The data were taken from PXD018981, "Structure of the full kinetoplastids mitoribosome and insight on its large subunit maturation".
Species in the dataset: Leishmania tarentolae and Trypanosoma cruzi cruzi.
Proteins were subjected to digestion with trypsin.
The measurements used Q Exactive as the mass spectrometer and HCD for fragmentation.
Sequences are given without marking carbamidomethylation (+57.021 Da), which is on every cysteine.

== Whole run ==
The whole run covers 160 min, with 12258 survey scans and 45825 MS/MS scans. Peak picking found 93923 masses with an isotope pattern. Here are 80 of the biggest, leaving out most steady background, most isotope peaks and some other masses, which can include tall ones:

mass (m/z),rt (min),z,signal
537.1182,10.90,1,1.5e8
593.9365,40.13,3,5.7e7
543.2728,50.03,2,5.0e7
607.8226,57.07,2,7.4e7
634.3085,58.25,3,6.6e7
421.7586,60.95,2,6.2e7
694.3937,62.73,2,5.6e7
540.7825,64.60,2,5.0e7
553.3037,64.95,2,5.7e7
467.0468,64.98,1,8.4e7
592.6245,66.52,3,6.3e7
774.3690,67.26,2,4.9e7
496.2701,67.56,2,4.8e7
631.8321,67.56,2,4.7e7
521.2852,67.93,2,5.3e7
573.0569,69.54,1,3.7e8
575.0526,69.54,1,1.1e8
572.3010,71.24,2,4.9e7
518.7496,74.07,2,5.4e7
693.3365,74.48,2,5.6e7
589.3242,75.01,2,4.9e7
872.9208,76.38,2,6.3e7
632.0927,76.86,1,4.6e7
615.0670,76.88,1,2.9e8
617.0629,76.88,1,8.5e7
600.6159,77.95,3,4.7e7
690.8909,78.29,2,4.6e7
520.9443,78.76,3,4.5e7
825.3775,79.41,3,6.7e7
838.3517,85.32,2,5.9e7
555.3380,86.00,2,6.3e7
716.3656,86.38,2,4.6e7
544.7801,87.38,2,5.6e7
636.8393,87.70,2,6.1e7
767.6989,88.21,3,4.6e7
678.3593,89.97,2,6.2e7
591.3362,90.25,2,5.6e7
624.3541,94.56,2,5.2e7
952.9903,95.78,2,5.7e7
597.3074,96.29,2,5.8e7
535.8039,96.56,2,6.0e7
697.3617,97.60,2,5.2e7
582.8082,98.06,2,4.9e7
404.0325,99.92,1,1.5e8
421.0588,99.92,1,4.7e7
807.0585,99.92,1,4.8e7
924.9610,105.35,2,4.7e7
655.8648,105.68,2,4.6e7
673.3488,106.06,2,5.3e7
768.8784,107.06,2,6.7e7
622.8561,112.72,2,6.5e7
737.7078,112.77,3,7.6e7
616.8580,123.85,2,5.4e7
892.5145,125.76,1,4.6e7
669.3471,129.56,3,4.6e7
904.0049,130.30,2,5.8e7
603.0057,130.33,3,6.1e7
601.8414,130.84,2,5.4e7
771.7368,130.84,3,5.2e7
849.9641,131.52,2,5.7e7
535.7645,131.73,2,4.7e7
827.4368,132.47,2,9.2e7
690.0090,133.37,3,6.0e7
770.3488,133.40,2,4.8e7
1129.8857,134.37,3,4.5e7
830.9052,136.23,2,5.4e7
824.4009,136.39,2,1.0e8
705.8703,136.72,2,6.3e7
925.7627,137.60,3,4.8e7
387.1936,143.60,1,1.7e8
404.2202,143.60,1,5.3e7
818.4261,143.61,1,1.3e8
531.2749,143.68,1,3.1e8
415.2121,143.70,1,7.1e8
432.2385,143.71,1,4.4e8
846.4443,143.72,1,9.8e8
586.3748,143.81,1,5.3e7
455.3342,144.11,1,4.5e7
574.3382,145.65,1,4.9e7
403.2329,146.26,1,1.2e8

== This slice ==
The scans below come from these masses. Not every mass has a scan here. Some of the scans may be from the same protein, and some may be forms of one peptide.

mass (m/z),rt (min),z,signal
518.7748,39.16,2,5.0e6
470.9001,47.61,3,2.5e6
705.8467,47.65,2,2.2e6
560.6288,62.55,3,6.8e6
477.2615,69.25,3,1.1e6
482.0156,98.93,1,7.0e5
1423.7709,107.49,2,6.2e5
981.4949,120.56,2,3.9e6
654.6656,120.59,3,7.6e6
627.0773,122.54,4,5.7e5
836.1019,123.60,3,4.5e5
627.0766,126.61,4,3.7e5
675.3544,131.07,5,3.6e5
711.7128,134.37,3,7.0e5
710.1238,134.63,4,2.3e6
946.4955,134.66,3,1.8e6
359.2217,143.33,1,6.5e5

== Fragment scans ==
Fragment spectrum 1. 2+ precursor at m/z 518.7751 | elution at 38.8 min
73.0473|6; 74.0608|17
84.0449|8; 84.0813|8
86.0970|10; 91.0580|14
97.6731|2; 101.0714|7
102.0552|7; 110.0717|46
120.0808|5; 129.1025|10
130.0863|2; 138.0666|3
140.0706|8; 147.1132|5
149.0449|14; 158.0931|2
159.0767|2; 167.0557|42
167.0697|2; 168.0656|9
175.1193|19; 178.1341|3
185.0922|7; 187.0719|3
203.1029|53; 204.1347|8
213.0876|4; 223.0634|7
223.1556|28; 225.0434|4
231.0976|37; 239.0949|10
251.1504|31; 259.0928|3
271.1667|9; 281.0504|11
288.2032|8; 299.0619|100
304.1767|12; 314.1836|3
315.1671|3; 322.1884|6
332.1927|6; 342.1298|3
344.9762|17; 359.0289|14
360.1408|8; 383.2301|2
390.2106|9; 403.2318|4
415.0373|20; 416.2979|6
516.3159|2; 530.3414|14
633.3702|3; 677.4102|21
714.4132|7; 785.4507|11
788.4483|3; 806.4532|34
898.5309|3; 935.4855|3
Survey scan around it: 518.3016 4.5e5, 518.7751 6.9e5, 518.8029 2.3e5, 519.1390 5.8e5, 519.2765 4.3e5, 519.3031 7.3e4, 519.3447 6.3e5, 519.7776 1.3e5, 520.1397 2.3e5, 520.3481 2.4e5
Fragment assignments:
m/z 175.1193: y1
m/z 288.2032: y2
m/z 416.2979: y3
m/z 530.3414: y4
m/z 677.4102: y5
m/z 806.4532: y6
m/z 231.0976: b2
m/z 360.1408: b3
m/z 158.0931: y1-17
m/z 788.4483: y6-18
m/z 213.0876: b2-18
m/z 342.1298: b3-18
m/z 74.0608: a1
m/z 203.1029: a2
m/z 390.2106: internal FNK
m/z 84.0449: imm E-18
m/z 84.0813: imm K-17
m/z 86.0970: imm L/I
m/z 102.0552: imm E
m/z 120.0808: imm F
ID: TEEFNKIR (99%)
Likely also present: HLAPTLAQGK (2+), giving y1 147.1132, y2 204.1347, b2 251.1504, b3 322.1884, y3 332.1927, y4 403.2318, y5 516.3159, b6 633.3702, y7 714.4132, y8 785.4507, y9 898.5309

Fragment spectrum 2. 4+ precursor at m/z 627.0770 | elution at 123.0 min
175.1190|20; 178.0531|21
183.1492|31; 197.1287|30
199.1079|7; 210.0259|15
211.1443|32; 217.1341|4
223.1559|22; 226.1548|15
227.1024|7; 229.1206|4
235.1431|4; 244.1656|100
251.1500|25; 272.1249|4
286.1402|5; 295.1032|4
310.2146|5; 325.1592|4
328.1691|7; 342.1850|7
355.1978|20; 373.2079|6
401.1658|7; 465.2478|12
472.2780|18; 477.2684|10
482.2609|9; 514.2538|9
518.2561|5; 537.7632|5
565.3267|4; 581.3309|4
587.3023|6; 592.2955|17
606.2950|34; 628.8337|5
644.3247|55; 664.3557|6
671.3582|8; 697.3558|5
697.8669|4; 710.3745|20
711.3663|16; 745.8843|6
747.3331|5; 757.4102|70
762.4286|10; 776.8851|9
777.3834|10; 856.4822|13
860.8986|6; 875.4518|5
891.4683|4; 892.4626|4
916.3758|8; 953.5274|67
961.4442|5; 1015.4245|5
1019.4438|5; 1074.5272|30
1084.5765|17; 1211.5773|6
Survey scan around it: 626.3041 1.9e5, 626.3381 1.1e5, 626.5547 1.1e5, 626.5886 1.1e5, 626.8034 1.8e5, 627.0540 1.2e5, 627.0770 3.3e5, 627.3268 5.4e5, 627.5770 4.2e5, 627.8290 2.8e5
Fragment assignments:
m/z 244.1656: y2
m/z 373.2079: y3
m/z 472.2780: y4
m/z 587.3023: y5
m/z 644.3247: y6
m/z 757.4102: y7
m/z 856.4822: y8
m/z 953.5274: y9
m/z 477.2684: y9(2+)
m/z 1084.5765: y10
m/z 251.1500: b2
m/z 1074.5272: b8
m/z 537.7632: b8(2+)
m/z 1211.5773: b9
m/z 606.2950: b9(2+)
m/z 711.3663: b11(2+)
m/z 776.8851: b12(2+)
m/z 518.2561: b12(3+)
m/z 226.1548: y2-18
m/z 355.1978: y3-18
m/z 328.1691: b5-18(2+)
m/z 223.1559: a2
m/z 183.1492: internal PL-28
m/z 197.1287: internal PV
m/z 199.1079: internal EP-28
m/z 211.1443: internal PL
m/z 227.1024: internal EP
m/z 229.1206: internal VE
m/z 272.1249: internal GDV
m/z 286.1402: internal LGD
m/z 310.2146: internal PVL
m/z 342.1850: internal PLM
m/z 401.1658: internal GDVE
m/z 482.2609: internal PVLGD
m/z 581.3309: internal PVLGDV
m/z 777.3834: b12(2+) isotope
ID: HLHREWSQHPLMPVLGDVEPK (99%)

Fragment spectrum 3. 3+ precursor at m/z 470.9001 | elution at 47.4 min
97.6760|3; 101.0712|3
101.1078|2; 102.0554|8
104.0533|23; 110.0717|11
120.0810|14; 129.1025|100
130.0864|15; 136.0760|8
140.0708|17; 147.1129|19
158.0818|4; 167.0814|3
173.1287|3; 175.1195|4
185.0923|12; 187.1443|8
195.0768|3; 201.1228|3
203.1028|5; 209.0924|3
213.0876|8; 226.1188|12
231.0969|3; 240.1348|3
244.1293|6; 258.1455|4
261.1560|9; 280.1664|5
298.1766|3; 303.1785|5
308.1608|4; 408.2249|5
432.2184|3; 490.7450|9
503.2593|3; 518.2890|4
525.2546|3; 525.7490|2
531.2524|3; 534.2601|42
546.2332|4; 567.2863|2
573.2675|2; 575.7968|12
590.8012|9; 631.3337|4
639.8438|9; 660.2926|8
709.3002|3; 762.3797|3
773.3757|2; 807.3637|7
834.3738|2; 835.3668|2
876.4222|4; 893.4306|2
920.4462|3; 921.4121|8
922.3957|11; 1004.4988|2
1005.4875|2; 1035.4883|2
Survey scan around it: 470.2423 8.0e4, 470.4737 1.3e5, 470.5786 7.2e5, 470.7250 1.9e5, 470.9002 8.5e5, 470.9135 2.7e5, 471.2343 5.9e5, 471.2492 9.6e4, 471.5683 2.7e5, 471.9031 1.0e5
Fragment assignments:
m/z 147.1129: y1
m/z 261.1560: y2
m/z 408.2249: y3
m/z 490.7450: y8(2+)
m/z 534.2601: y9(2+)
m/z 590.8012: y10(2+)
m/z 231.0969: b2
m/z 129.1025: y1-18
m/z 130.0864: y1-17
m/z 244.1293: y2-17
m/z 525.2546: y9-18(2+)
m/z 525.7490: y9-17(2+)
m/z 213.0876: b2-18
m/z 102.0554: a1
m/z 203.1028: a2
m/z 240.1348: internal ISG-18
m/z 258.1455: internal ISG
m/z 101.1078: imm K
m/z 120.0810: imm F
ID: ETISGRTEEFNK (99%)

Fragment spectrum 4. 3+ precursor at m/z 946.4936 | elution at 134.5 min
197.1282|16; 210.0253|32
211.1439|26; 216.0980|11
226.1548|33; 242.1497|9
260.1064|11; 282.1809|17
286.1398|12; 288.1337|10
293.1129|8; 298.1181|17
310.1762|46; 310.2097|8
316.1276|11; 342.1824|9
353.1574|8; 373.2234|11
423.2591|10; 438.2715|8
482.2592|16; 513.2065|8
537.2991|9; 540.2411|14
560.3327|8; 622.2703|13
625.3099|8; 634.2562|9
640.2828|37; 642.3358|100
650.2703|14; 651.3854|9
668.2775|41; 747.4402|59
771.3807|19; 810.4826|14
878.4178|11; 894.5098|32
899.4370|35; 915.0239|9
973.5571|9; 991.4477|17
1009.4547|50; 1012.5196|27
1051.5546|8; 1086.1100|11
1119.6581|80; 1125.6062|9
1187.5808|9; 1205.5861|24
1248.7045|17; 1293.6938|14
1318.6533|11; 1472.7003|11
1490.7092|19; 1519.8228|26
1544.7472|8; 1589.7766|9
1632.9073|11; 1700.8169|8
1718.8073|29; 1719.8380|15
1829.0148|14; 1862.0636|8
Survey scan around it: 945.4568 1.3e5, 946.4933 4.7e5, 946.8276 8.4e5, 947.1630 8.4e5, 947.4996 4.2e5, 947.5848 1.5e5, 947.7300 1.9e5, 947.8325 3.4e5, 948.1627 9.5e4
Fragment assignments:
m/z 310.1762: y2
m/z 423.2591: y3
m/z 537.2991: y4
m/z 747.4402: y6
m/z 894.5098: y7
m/z 1119.6581: y9
m/z 560.3327: y9(2+)
m/z 1248.7045: y10
m/z 1519.8228: y13
m/z 1632.9073: y14
m/z 1829.0148: y16
m/z 915.0239: y16(2+)
m/z 316.1276: b2
m/z 668.2775: b5
m/z 878.4178: b7
m/z 1009.4547: b8
m/z 1205.5861: b10
m/z 1318.6533: b11
m/z 1490.7092: b13
m/z 1589.7766: b14
m/z 1718.8073: b15
m/z 298.1181: b2-18
m/z 513.2065: b4-18
m/z 650.2703: b5-18
m/z 991.4477: b8-18
m/z 1187.5808: b10-18
m/z 1472.7003: b13-18
m/z 1700.8169: b15-18
m/z 899.4370: b16-18(2+)
m/z 288.1337: a2
m/z 640.2828: a5
m/z 197.1282: internal PV
m/z 211.1439: internal PL
m/z 216.0980: internal SQ
m/z 226.1548: internal PK
m/z 286.1398: internal LGD
m/z 342.1824: internal PLM
m/z 353.1574: internal SQH
m/z 373.2234: internal PKF
m/z 438.2715: internal PLNL
m/z 482.2592: internal PVLGD
m/z 651.3854: internal PLMPVL
ID: EWSQHPLMPVLGDVEPKFPLNLYK (99%)

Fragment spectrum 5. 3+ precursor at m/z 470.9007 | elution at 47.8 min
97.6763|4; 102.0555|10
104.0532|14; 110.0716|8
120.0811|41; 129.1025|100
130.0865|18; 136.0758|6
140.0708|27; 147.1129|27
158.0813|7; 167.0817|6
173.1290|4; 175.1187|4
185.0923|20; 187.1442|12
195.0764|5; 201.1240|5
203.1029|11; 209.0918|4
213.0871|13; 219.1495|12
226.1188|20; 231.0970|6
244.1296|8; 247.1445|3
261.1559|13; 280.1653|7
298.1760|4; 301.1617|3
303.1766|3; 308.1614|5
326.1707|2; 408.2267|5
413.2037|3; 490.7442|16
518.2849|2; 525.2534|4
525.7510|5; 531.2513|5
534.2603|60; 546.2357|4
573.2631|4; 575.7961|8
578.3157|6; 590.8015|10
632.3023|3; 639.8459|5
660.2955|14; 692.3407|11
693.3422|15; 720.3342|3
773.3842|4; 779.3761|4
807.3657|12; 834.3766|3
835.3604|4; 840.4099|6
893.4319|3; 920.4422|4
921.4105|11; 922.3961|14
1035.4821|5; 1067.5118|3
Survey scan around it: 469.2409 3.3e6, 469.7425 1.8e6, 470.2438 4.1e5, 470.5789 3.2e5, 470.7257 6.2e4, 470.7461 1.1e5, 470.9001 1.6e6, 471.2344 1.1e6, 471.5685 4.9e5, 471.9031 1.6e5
The same precursor as scan 3 and at about the same time. The peaks in common include that scan's b2, y1, y2, y3, y8(2+), y9(2+) and y10(2+).
Fragment assignments:
m/z 147.1129: y1
m/z 261.1559: y2
m/z 408.2267: y3
m/z 490.7442: y8(2+)
m/z 1067.5118: y9
m/z 534.2603: y9(2+)
m/z 590.8015: y10(2+)
m/z 231.0970: b2
m/z 129.1025: y1-18
m/z 130.0865: y1-17
m/z 244.1296: y2-17
m/z 525.2534: y9-18(2+)
m/z 525.7510: y9-17(2+)
m/z 213.0871: b2-18
m/z 326.1707: b3-18
m/z 413.2037: b4-18
m/z 102.0555: a1
m/z 203.1029: a2
m/z 301.1617: internal SGR
m/z 120.0811: imm F
ID: ETISGRTEEFNK (99%)

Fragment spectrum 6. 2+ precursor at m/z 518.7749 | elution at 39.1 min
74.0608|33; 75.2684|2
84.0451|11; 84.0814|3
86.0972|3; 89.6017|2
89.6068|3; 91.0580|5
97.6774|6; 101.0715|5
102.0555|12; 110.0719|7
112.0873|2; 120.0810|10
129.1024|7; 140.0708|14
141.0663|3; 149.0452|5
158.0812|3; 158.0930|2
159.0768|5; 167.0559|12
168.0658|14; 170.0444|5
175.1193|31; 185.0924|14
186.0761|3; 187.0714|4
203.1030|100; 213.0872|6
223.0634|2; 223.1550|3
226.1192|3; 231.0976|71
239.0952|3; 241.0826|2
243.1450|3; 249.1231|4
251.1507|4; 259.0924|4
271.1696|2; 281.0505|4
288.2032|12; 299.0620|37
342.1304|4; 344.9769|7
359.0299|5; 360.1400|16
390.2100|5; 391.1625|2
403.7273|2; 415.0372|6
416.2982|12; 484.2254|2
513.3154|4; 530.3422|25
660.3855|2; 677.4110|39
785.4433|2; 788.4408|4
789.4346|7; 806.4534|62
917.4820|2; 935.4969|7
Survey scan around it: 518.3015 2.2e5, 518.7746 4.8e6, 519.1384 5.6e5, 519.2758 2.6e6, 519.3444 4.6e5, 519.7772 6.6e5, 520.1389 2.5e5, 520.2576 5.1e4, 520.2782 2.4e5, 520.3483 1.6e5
Same precursor as scan 1 and at about the same time. Recurring here: that scan's b2, b3, y1, y2, y3, y4, y5 and y6.
Fragment assignments:
m/z 175.1193: y1
m/z 288.2032: y2
m/z 416.2982: y3
m/z 530.3422: y4
m/z 677.4110: y5
m/z 806.4534: y6
m/z 403.7273: y6(2+)
m/z 935.4969: y7
m/z 231.0976: b2
m/z 360.1400: b3
m/z 158.0930: y1-17
m/z 513.3154: y4-17
m/z 660.3855: y5-17
m/z 788.4408: y6-18
m/z 917.4820: y7-18
m/z 213.0872: b2-18
m/z 342.1304: b3-18
m/z 74.0608: a1
m/z 203.1030: a2
m/z 241.0826: internal EE-18
m/z 243.1450: internal NK
m/z 259.0924: internal EE
m/z 391.1625: internal EFN
m/z 84.0451: imm E-18
m/z 84.0814: imm K-17
m/z 86.0972: imm L/I
m/z 102.0555: imm E
m/z 112.0873: imm R-17
m/z 120.0810: imm F
ID: TEEFNKIR (99%)

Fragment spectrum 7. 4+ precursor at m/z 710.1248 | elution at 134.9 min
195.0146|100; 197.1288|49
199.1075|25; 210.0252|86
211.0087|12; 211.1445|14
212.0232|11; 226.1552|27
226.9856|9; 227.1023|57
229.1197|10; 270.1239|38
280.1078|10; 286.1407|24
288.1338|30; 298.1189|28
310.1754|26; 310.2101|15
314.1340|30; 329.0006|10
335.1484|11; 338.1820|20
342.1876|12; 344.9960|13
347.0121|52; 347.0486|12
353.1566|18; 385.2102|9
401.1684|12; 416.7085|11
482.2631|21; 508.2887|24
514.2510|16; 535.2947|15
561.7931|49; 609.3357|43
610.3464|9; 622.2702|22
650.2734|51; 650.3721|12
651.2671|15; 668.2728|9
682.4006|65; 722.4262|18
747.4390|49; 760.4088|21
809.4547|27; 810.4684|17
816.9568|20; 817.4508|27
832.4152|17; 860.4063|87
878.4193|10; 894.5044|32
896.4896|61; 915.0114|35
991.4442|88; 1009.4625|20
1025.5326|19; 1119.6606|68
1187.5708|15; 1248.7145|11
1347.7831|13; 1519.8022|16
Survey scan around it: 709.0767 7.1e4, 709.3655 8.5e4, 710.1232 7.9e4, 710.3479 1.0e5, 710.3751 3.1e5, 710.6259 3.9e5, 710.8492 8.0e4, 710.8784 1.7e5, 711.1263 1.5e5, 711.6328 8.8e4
Same neutral mass as scan 4, in a different charge state and at about the same time. The peaks in common include scan 4's b8, y2, y6, y7, y9, y10, y13 and y16(2+).
Fragment assignments:
m/z 310.1754: y2
m/z 747.4390: y6
m/z 894.5044: y7
m/z 1119.6606: y9
m/z 1248.7145: y10
m/z 1347.7831: y11
m/z 1519.8022: y13
m/z 760.4088: y13(2+)
m/z 816.9568: y14(2+)
m/z 915.0114: y16(2+)
m/z 610.3464: y16(3+)
m/z 668.2728: b5
m/z 878.4193: b7
m/z 1009.4625: b8
m/z 298.1189: b2-18
m/z 650.2734: b5-18
m/z 860.4063: b7-18
m/z 991.4442: b8-18
m/z 1187.5708: b10-18
m/z 288.1338: a2
m/z 286.1407: internal LGD
m/z 310.2101: internal PVL
m/z 335.1484: internal SQH-18
m/z 342.1876: internal PLM
m/z 353.1566: internal SQH
m/z 385.2102: internal VLGD
m/z 401.1684: internal GDVE
m/z 482.2631: internal PVLGD
ID: EWSQHPLMPVLGDVEPKFPLNLYK (90%)

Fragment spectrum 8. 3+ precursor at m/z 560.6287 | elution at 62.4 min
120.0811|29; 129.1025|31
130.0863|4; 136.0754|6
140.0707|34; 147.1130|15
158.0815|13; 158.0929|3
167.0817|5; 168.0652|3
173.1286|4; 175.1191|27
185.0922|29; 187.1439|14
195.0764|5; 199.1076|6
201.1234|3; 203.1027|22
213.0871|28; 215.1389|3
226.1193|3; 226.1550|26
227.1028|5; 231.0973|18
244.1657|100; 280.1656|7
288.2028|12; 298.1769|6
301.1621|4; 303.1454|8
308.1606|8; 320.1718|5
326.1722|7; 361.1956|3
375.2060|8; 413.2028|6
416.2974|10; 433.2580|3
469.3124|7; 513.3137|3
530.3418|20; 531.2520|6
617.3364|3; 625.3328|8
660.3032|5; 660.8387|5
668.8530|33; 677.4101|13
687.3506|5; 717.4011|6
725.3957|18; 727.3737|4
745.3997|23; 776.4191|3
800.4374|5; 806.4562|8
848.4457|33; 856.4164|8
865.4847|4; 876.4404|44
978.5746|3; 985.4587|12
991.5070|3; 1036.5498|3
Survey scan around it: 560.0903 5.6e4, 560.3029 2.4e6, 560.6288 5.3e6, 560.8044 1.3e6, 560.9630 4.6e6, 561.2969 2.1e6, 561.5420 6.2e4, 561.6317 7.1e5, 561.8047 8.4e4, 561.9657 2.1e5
Compared with scan 5, the neutral mass is about 269.18 Da heavier. Shared peaks include scan 5's b2. Moved by the same mass, divided by the ion's charge: scan 5's y1 to 416.2974 (y3 here), y2 to 530.3418 (y4 here), y3 to 677.4101 (y5 here), y8(2+) to 625.3328 (y10(2+) here), y9(2+) to 668.8530 (y11(2+) here).
Fragment assignments:
m/z 175.1191: y1
m/z 288.2028: y2
m/z 416.2974: y3
m/z 530.3418: y4
m/z 677.4101: y5
m/z 806.4562: y6
m/z 1036.5498: y8
m/z 625.3328: y10(2+)
m/z 668.8530: y11(2+)
m/z 725.3957: y12(2+)
m/z 231.0973: b2
m/z 158.0929: y1-17
m/z 513.3137: y4-17
m/z 213.0871: b2-18
m/z 326.1722: b3-18
m/z 413.2028: b4-18
m/z 727.3737: b7-18
m/z 856.4164: b8-18
m/z 985.4587: b9-18
m/z 203.1027: a2
m/z 301.1621: internal SGR
m/z 120.0811: imm F
ID: ETISGRTEEFNKIR (99%)
Likely also present: YRIPSQMPK (2+), giving y1 147.1130, y2 244.1657, b2 320.1718, y3 375.2060, b3 433.2580, y6 687.3506, b6 745.3997, y7 800.4374, b7 876.4404

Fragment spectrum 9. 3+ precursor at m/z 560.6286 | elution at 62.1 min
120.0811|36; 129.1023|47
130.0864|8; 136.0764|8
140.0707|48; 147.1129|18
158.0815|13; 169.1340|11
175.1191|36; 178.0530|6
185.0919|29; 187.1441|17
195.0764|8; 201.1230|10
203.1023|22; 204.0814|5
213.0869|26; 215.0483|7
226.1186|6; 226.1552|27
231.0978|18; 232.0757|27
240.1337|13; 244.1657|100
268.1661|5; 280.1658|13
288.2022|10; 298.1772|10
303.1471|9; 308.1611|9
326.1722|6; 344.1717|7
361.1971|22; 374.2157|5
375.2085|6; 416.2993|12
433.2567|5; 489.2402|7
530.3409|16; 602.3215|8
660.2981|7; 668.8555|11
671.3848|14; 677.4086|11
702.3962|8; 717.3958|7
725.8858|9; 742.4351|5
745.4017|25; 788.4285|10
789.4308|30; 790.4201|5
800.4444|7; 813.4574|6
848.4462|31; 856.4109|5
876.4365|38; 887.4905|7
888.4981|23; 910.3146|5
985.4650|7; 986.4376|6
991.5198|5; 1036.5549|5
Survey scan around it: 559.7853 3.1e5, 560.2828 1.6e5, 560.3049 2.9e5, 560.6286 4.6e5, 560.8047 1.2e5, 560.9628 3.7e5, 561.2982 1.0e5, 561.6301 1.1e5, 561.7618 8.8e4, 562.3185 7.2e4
The same precursor as scan 8 and at about the same time. The peaks in common include scan 8's b2, y1, y2, y3, y4, y5, y8 and y11(2+).
Fragment assignments:
m/z 175.1191: y1
m/z 288.2022: y2
m/z 416.2993: y3
m/z 530.3409: y4
m/z 677.4086: y5
m/z 1036.5549: y8
m/z 668.8555: y11(2+)
m/z 231.0978: b2
m/z 789.4308: y6-17
m/z 213.0869: b2-18
m/z 326.1722: b3-18
m/z 856.4109: b8-18
m/z 985.4650: b9-18
m/z 986.4376: b9-17
m/z 203.1023: a2
m/z 120.0811: imm F
ID: ETISGRTEEFNKIR (99%)
Likely also present: ACVSVLDAQR (2+), giving b2 232.0757, y3 374.2157, y4 489.2402, y7 788.4285, y8 887.4905

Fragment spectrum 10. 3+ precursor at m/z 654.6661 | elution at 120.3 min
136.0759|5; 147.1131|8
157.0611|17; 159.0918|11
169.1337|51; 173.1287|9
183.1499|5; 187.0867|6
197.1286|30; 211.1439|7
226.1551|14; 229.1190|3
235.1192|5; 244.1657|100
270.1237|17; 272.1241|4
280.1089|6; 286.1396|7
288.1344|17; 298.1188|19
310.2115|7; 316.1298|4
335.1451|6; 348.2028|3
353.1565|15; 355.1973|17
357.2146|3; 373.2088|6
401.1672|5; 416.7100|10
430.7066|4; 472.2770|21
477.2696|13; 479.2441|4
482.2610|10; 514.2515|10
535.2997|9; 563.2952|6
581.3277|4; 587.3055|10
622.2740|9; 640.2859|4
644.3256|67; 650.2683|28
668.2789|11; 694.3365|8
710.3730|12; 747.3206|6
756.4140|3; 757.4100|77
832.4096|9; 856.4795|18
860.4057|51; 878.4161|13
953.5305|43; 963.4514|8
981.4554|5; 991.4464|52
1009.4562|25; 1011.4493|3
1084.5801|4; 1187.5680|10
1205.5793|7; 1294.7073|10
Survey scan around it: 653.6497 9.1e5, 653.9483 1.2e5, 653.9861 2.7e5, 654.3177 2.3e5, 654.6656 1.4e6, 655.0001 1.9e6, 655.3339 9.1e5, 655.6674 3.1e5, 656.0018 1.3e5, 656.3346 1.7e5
Relative to scan 2, the neutral mass is about 543.30 Da lighter. Shared peaks include scan 2's y4, y5, y6, y7, y8, y9, y9(2+) and y10. Moved by the same mass: scan 2's b9 to 668.2789 (b5 here).
Fragment assignments:
m/z 147.1131: y1
m/z 244.1657: y2
m/z 373.2088: y3
m/z 472.2770: y4
m/z 587.3055: y5
m/z 644.3256: y6
m/z 757.4100: y7
m/z 856.4795: y8
m/z 953.5305: y9
m/z 477.2696: y9(2+)
m/z 1084.5801: y10
m/z 1294.7073: y12
m/z 316.1298: b2
m/z 668.2789: b5
m/z 878.4161: b7
m/z 1009.4562: b8
m/z 1205.5793: b10
m/z 226.1551: y2-18
m/z 355.1973: y3-18
m/z 298.1188: b2-18
m/z 650.2683: b5-18
m/z 747.3206: b6-18
m/z 860.4057: b7-18
m/z 430.7066: b7-18(2+)
m/z 991.4464: b8-18
m/z 1187.5680: b10-18
m/z 288.1344: a2
m/z 640.2859: a5
m/z 981.4554: a8
m/z 169.1337: internal PV-28
m/z 183.1499: internal PL-28
m/z 197.1286: internal PV
m/z 211.1439: internal PL
m/z 229.1190: internal VE
m/z 235.1192: internal HP
m/z 272.1241: internal GDV
m/z 286.1396: internal LGD
m/z 310.2115: internal PVL
m/z 335.1451: internal SQH-18
m/z 348.2028: internal HPL
m/z 353.1565: internal SQH
m/z 401.1672: internal GDVE
m/z 479.2441: internal HPLM
m/z 482.2610: internal PVLGD
m/z 581.3277: internal PVLGDV
m/z 159.0918: imm W
ID: EWSQHPLMPVLGDVEPK (99%)

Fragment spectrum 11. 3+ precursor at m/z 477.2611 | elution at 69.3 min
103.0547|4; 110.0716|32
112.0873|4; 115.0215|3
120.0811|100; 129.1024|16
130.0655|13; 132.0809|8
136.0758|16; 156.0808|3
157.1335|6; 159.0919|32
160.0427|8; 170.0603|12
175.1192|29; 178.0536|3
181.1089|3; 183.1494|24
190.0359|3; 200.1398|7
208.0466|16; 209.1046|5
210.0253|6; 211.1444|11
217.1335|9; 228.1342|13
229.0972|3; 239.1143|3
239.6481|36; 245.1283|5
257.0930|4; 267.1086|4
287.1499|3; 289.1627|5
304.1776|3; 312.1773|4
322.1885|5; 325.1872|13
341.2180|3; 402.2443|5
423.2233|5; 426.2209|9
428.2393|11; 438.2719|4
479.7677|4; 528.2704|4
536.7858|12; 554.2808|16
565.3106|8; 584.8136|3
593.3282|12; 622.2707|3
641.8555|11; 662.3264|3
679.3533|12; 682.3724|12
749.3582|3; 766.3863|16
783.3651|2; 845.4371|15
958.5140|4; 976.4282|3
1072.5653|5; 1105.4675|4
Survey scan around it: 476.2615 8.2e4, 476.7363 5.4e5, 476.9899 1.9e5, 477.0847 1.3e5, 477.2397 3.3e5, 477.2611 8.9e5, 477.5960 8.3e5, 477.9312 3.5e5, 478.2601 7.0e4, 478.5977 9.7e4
Fragment assignments:
m/z 175.1192: y1
m/z 312.1773: y2
m/z 426.2209: y3
m/z 554.2808: y4
m/z 682.3724: y5
m/z 845.4371: y6
m/z 423.2233: y6(2+)
m/z 958.5140: y7
m/z 479.7677: y7(2+)
m/z 1072.5653: y8
m/z 536.7858: y8(2+)
m/z 593.3282: y9(2+)
m/z 641.8555: y10(2+)
m/z 428.2393: y10(3+)
m/z 245.1283: b2
m/z 528.2704: y8-17(2+)
m/z 584.8136: y9-17(2+)
m/z 217.1335: a2
m/z 183.1494: internal PL-28
m/z 200.1398: internal LN-28
m/z 211.1444: internal PL
m/z 228.1342: internal LN
m/z 325.1872: internal PLN
m/z 341.2180: internal LNL
m/z 438.2719: internal PLNL
m/z 110.0716: imm H
m/z 112.0873: imm R-17
m/z 120.0811: imm F
m/z 136.0758: imm Y
ID: FPLNLYKQNHR (99%)
Likely also present: WSNYLRN (2+), giving y2 289.1627, y3 402.2443, y4 565.3106, y5 679.3533, y6 766.3863

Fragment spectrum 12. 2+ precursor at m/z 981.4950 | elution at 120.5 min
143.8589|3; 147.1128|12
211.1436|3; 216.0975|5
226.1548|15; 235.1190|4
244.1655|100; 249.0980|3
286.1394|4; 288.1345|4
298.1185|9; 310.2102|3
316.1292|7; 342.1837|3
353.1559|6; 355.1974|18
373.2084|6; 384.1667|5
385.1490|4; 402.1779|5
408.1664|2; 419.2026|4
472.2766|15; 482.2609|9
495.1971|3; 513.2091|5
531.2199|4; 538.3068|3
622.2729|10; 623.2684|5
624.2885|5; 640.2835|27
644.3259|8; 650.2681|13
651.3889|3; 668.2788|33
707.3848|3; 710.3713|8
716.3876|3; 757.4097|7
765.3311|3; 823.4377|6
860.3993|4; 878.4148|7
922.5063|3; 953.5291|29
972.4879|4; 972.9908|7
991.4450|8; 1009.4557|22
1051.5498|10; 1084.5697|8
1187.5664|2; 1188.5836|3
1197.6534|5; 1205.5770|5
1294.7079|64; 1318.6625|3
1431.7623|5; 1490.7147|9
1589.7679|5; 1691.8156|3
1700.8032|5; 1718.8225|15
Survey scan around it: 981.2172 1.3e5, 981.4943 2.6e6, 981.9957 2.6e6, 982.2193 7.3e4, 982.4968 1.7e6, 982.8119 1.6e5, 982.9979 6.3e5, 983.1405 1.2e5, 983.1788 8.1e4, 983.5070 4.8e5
The same neutral mass as scan 10, in a different charge state and at about the same time. Shared peaks include scan 10's y2, y3, y4, y6, y7, y9, y10 and y12.
Fragment assignments:
m/z 147.1128: y1
m/z 244.1655: y2
m/z 373.2084: y3
m/z 472.2766: y4
m/z 644.3259: y6
m/z 757.4097: y7
m/z 953.5291: y9
m/z 1084.5697: y10
m/z 1197.6534: y11
m/z 1294.7079: y12
m/z 1431.7623: y13
m/z 716.3876: y13(2+)
m/z 316.1292: b2
m/z 531.2199: b4
m/z 668.2788: b5
m/z 765.3311: b6
m/z 878.4148: b7
m/z 1009.4557: b8
m/z 1205.5770: b10
m/z 1318.6625: b11
m/z 1490.7147: b13
m/z 1589.7679: b14
m/z 1718.8225: b15
m/z 226.1548: y2-18
m/z 355.1974: y3-18
m/z 707.3848: y13-18(2+)
m/z 298.1185: b2-18
m/z 385.1490: b3-18
m/z 513.2091: b4-18
m/z 650.2681: b5-18
m/z 860.3993: b7-18
m/z 991.4450: b8-18
m/z 1187.5664: b10-18
m/z 1700.8032: b15-18
m/z 288.1345: a2
m/z 640.2835: a5
m/z 972.4879: precursor-18(2+)
m/z 211.1436: internal PL
m/z 216.0975: internal SQ
m/z 235.1190: internal HP
m/z 286.1394: internal LGD
m/z 310.2102: internal PVL
m/z 342.1837: internal PLM
m/z 353.1559: internal SQH
m/z 384.1667: internal WSQ-18
m/z 402.1779: internal WSQ
m/z 482.2609: internal PVLGD
m/z 538.3068: internal PLMPV
m/z 651.3889: internal PLMPVL
m/z 972.9908: precursor-18(2+) isotope
ID: EWSQHPLMPVLGDVEPK (99%)

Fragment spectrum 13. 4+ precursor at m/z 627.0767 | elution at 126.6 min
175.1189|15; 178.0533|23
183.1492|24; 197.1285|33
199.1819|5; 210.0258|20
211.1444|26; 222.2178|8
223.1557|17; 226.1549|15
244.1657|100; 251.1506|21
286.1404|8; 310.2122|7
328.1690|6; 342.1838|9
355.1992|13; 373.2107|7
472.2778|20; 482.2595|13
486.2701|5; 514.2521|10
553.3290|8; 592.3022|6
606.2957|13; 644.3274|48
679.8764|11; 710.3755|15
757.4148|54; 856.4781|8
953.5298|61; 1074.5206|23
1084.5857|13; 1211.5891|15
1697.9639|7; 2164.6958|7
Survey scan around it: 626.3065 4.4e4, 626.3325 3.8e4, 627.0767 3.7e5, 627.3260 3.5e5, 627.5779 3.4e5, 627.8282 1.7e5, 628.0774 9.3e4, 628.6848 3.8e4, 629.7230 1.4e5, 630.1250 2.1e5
The same precursor as scan 2, but 4 min later. Recurring here: scan 2's y2, y3, y4, y6, y7, y8, y9 and y10.
Fragment assignments:
m/z 244.1657: y2
m/z 373.2107: y3
m/z 472.2778: y4
m/z 644.3274: y6
m/z 757.4148: y7
m/z 856.4781: y8
m/z 953.5298: y9
m/z 1084.5857: y10
m/z 251.1506: b2
m/z 1074.5206: b8
m/z 1211.5891: b9
m/z 606.2957: b9(2+)
m/z 226.1549: y2-18
m/z 355.1992: y3-18
m/z 223.1557: a2
m/z 183.1492: internal PL-28
m/z 197.1285: internal PV
m/z 211.1444: internal PL
m/z 286.1404: internal LGD
m/z 310.2122: internal PVL
m/z 328.1690: internal MPV
m/z 342.1838: internal PLM
m/z 482.2595: internal PVLGD
ID: HLHREWSQHPLMPVLGDVEPK (99%)

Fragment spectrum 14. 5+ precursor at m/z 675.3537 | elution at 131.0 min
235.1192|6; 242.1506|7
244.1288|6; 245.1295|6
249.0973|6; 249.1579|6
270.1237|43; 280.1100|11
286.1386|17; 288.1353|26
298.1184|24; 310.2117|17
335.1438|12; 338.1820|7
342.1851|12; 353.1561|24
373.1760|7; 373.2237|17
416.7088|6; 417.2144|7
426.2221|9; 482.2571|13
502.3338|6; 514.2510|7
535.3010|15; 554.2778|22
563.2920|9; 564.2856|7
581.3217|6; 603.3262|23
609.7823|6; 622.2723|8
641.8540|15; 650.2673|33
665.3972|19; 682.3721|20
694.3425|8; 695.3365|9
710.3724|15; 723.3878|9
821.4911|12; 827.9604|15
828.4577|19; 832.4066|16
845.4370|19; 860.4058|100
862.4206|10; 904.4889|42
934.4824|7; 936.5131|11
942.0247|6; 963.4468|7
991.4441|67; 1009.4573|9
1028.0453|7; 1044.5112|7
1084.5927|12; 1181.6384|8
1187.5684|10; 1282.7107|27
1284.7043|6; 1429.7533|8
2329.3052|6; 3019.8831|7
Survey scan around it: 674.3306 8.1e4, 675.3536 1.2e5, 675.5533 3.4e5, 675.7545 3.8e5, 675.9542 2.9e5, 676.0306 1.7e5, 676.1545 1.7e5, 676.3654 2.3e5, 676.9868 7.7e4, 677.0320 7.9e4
Compared with scan 7, the neutral mass is about 535.26 Da heavier. The peaks in common include that scan's b8. Moved by the same mass, divided by the ion's charge: that scan's y2 to 845.4370 (y6 here), y6 to 1282.7107 (y10 here), y7 to 1429.7533 (y11 here), y13(2+) to 1028.0453 (y17(2+) here), y14(2+) to 1084.5927 (y18(2+) here).
Fragment assignments:
m/z 426.2221: y3
m/z 554.2778: y4
m/z 682.3721: y5
m/z 845.4370: y6
m/z 1282.7107: y10
m/z 641.8540: y10(2+)
m/z 1429.7533: y11
m/z 827.9604: y13(2+)
m/z 942.0247: y15(2+)
m/z 1028.0453: y17(2+)
m/z 1084.5927: y18(2+)
m/z 723.3878: y18(3+)
m/z 1009.4573: b8
m/z 298.1184: b2-18
m/z 650.2673: b5-18
m/z 860.4058: b7-18
m/z 991.4441: b8-18
m/z 1187.5684: b10-18
m/z 288.1353: a2
m/z 235.1192: internal HP
m/z 245.1295: internal LM
m/z 286.1386: internal LGD
m/z 310.2117: internal PVL
m/z 335.1438: internal SQH-18
m/z 342.1851: internal PLM
m/z 353.1561: internal SQH
m/z 373.2237: internal PKF
m/z 482.2571: internal PVLGD
m/z 828.4577: y13(2+) isotope
ID: EWSQHPLMPVLGDVEPKFPLNLYKQNHR (90%)

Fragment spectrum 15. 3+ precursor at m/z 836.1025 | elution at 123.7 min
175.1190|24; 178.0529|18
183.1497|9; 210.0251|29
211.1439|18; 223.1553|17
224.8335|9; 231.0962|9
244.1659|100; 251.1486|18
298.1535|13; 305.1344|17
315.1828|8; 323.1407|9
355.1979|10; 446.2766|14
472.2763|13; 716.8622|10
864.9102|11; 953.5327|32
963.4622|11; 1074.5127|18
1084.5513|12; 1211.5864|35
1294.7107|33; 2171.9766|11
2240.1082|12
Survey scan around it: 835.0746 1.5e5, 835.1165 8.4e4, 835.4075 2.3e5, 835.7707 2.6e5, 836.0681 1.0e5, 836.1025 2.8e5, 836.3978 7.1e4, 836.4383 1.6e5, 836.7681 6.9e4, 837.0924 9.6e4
Fragment assignments:
m/z 244.1659: y2
m/z 472.2763: y4
m/z 953.5327: y9
m/z 1294.7107: y12
m/z 251.1486: b2
m/z 1074.5127: b8
m/z 1211.5864: b9
m/z 355.1979: y3-18
m/z 223.1553: a2
m/z 183.1497: internal PL-28
m/z 211.1439: internal PL
ID: HLHREWSQHPLMPVLGDVEPK with an M+1 precursor (90%)

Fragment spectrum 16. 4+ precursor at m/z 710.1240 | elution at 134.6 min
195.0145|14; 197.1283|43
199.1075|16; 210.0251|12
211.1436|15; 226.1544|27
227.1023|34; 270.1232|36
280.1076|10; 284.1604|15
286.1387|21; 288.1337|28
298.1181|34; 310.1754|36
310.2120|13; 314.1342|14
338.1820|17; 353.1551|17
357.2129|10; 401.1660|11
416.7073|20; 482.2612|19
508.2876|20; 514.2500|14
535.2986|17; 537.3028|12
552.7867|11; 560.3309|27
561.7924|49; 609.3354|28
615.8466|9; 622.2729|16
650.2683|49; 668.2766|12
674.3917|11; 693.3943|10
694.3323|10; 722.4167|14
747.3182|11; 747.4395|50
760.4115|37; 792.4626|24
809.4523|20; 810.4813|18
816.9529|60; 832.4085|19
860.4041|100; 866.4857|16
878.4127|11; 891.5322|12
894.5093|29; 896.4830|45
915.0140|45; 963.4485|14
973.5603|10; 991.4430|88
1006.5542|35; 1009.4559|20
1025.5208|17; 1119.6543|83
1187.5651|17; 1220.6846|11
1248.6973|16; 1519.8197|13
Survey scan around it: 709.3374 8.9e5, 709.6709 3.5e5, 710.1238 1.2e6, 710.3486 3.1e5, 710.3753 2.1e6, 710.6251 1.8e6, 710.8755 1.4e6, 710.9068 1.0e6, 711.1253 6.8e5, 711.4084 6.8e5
Same precursor as scan 7 and at about the same time. Recurring here: scan 7's y6, y7, y9, y10, y13, y13(2+), y14(2+) and y16(2+).
Fragment assignments:
m/z 310.1754: y2
m/z 537.3028: y4
m/z 747.4395: y6
m/z 894.5093: y7
m/z 1119.6543: y9
m/z 560.3309: y9(2+)
m/z 1248.6973: y10
m/z 674.3917: y11(2+)
m/z 1519.8197: y13
m/z 760.4115: y13(2+)
m/z 816.9529: y14(2+)
m/z 866.4857: y15(2+)
m/z 915.0140: y16(2+)
m/z 668.2766: b5
m/z 878.4127: b7
m/z 1009.4559: b8
m/z 615.8466: y10-18(2+)
m/z 298.1181: b2-18
m/z 650.2683: b5-18
m/z 747.3182: b6-18
m/z 860.4041: b7-18
m/z 991.4430: b8-18
m/z 1187.5651: b10-18
m/z 288.1337: a2
m/z 197.1283: internal PV
m/z 199.1075: internal EP-28
m/z 211.1436: internal PL
m/z 226.1544: internal PK
m/z 227.1023: internal EP
m/z 286.1387: internal LGD
m/z 310.2120: internal PVL
m/z 353.1551: internal SQH
m/z 401.1660: internal GDVE
m/z 482.2612: internal PVLGD
ID: EWSQHPLMPVLGDVEPKFPLNLYK (99%)

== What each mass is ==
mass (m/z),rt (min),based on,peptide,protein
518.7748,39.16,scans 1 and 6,TEEFNKIR,Uncharacterized protein (A0A640KVA3)
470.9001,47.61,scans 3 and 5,ETISGRTEEFNK,Uncharacterized protein (A0A640KVA3)
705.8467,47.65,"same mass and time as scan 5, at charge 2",ETISGRTEEFNK,Uncharacterized protein (A0A640KVA3)
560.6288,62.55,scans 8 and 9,ETISGRTEEFNKIR,Uncharacterized protein (A0A640KVA3)
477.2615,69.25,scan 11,FPLNLYKQNHR,Uncharacterized protein (A0A640KVA3)
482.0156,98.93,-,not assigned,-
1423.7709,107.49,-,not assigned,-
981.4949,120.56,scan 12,EWSQHPLMPVLGDVEPK,Uncharacterized protein (A0A640KVA3)
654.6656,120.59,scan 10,EWSQHPLMPVLGDVEPK,Uncharacterized protein (A0A640KVA3)
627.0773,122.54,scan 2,HLHREWSQHPLMPVLGDVEPK,Uncharacterized protein (A0A640KVA3)
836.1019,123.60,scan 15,HLHREWSQHPLMPVLGDVEPK with an M+1 precursor,Uncharacterized protein (A0A640KVA3)
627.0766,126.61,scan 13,HLHREWSQHPLMPVLGDVEPK,Uncharacterized protein (A0A640KVA3)
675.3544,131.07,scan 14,EWSQHPLMPVLGDVEPKFPLNLYKQNHR,Uncharacterized protein (A0A640KVA3)
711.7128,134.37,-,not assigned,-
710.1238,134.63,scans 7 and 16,EWSQHPLMPVLGDVEPKFPLNLYK,Uncharacterized protein (A0A640KVA3)
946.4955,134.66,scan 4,EWSQHPLMPVLGDVEPKFPLNLYK,Uncharacterized protein (A0A640KVA3)
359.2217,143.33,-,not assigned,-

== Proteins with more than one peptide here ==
- Scans 1, 2, 3, 4, 5, 6, 7, 8, 9, 10, 11, 12, 13, 14, 15 and 16: 8 peptides of Uncharacterized protein (LtaPh_3642500, A0A640KVA3). These scans cover residues 76-121 of its 184 residues.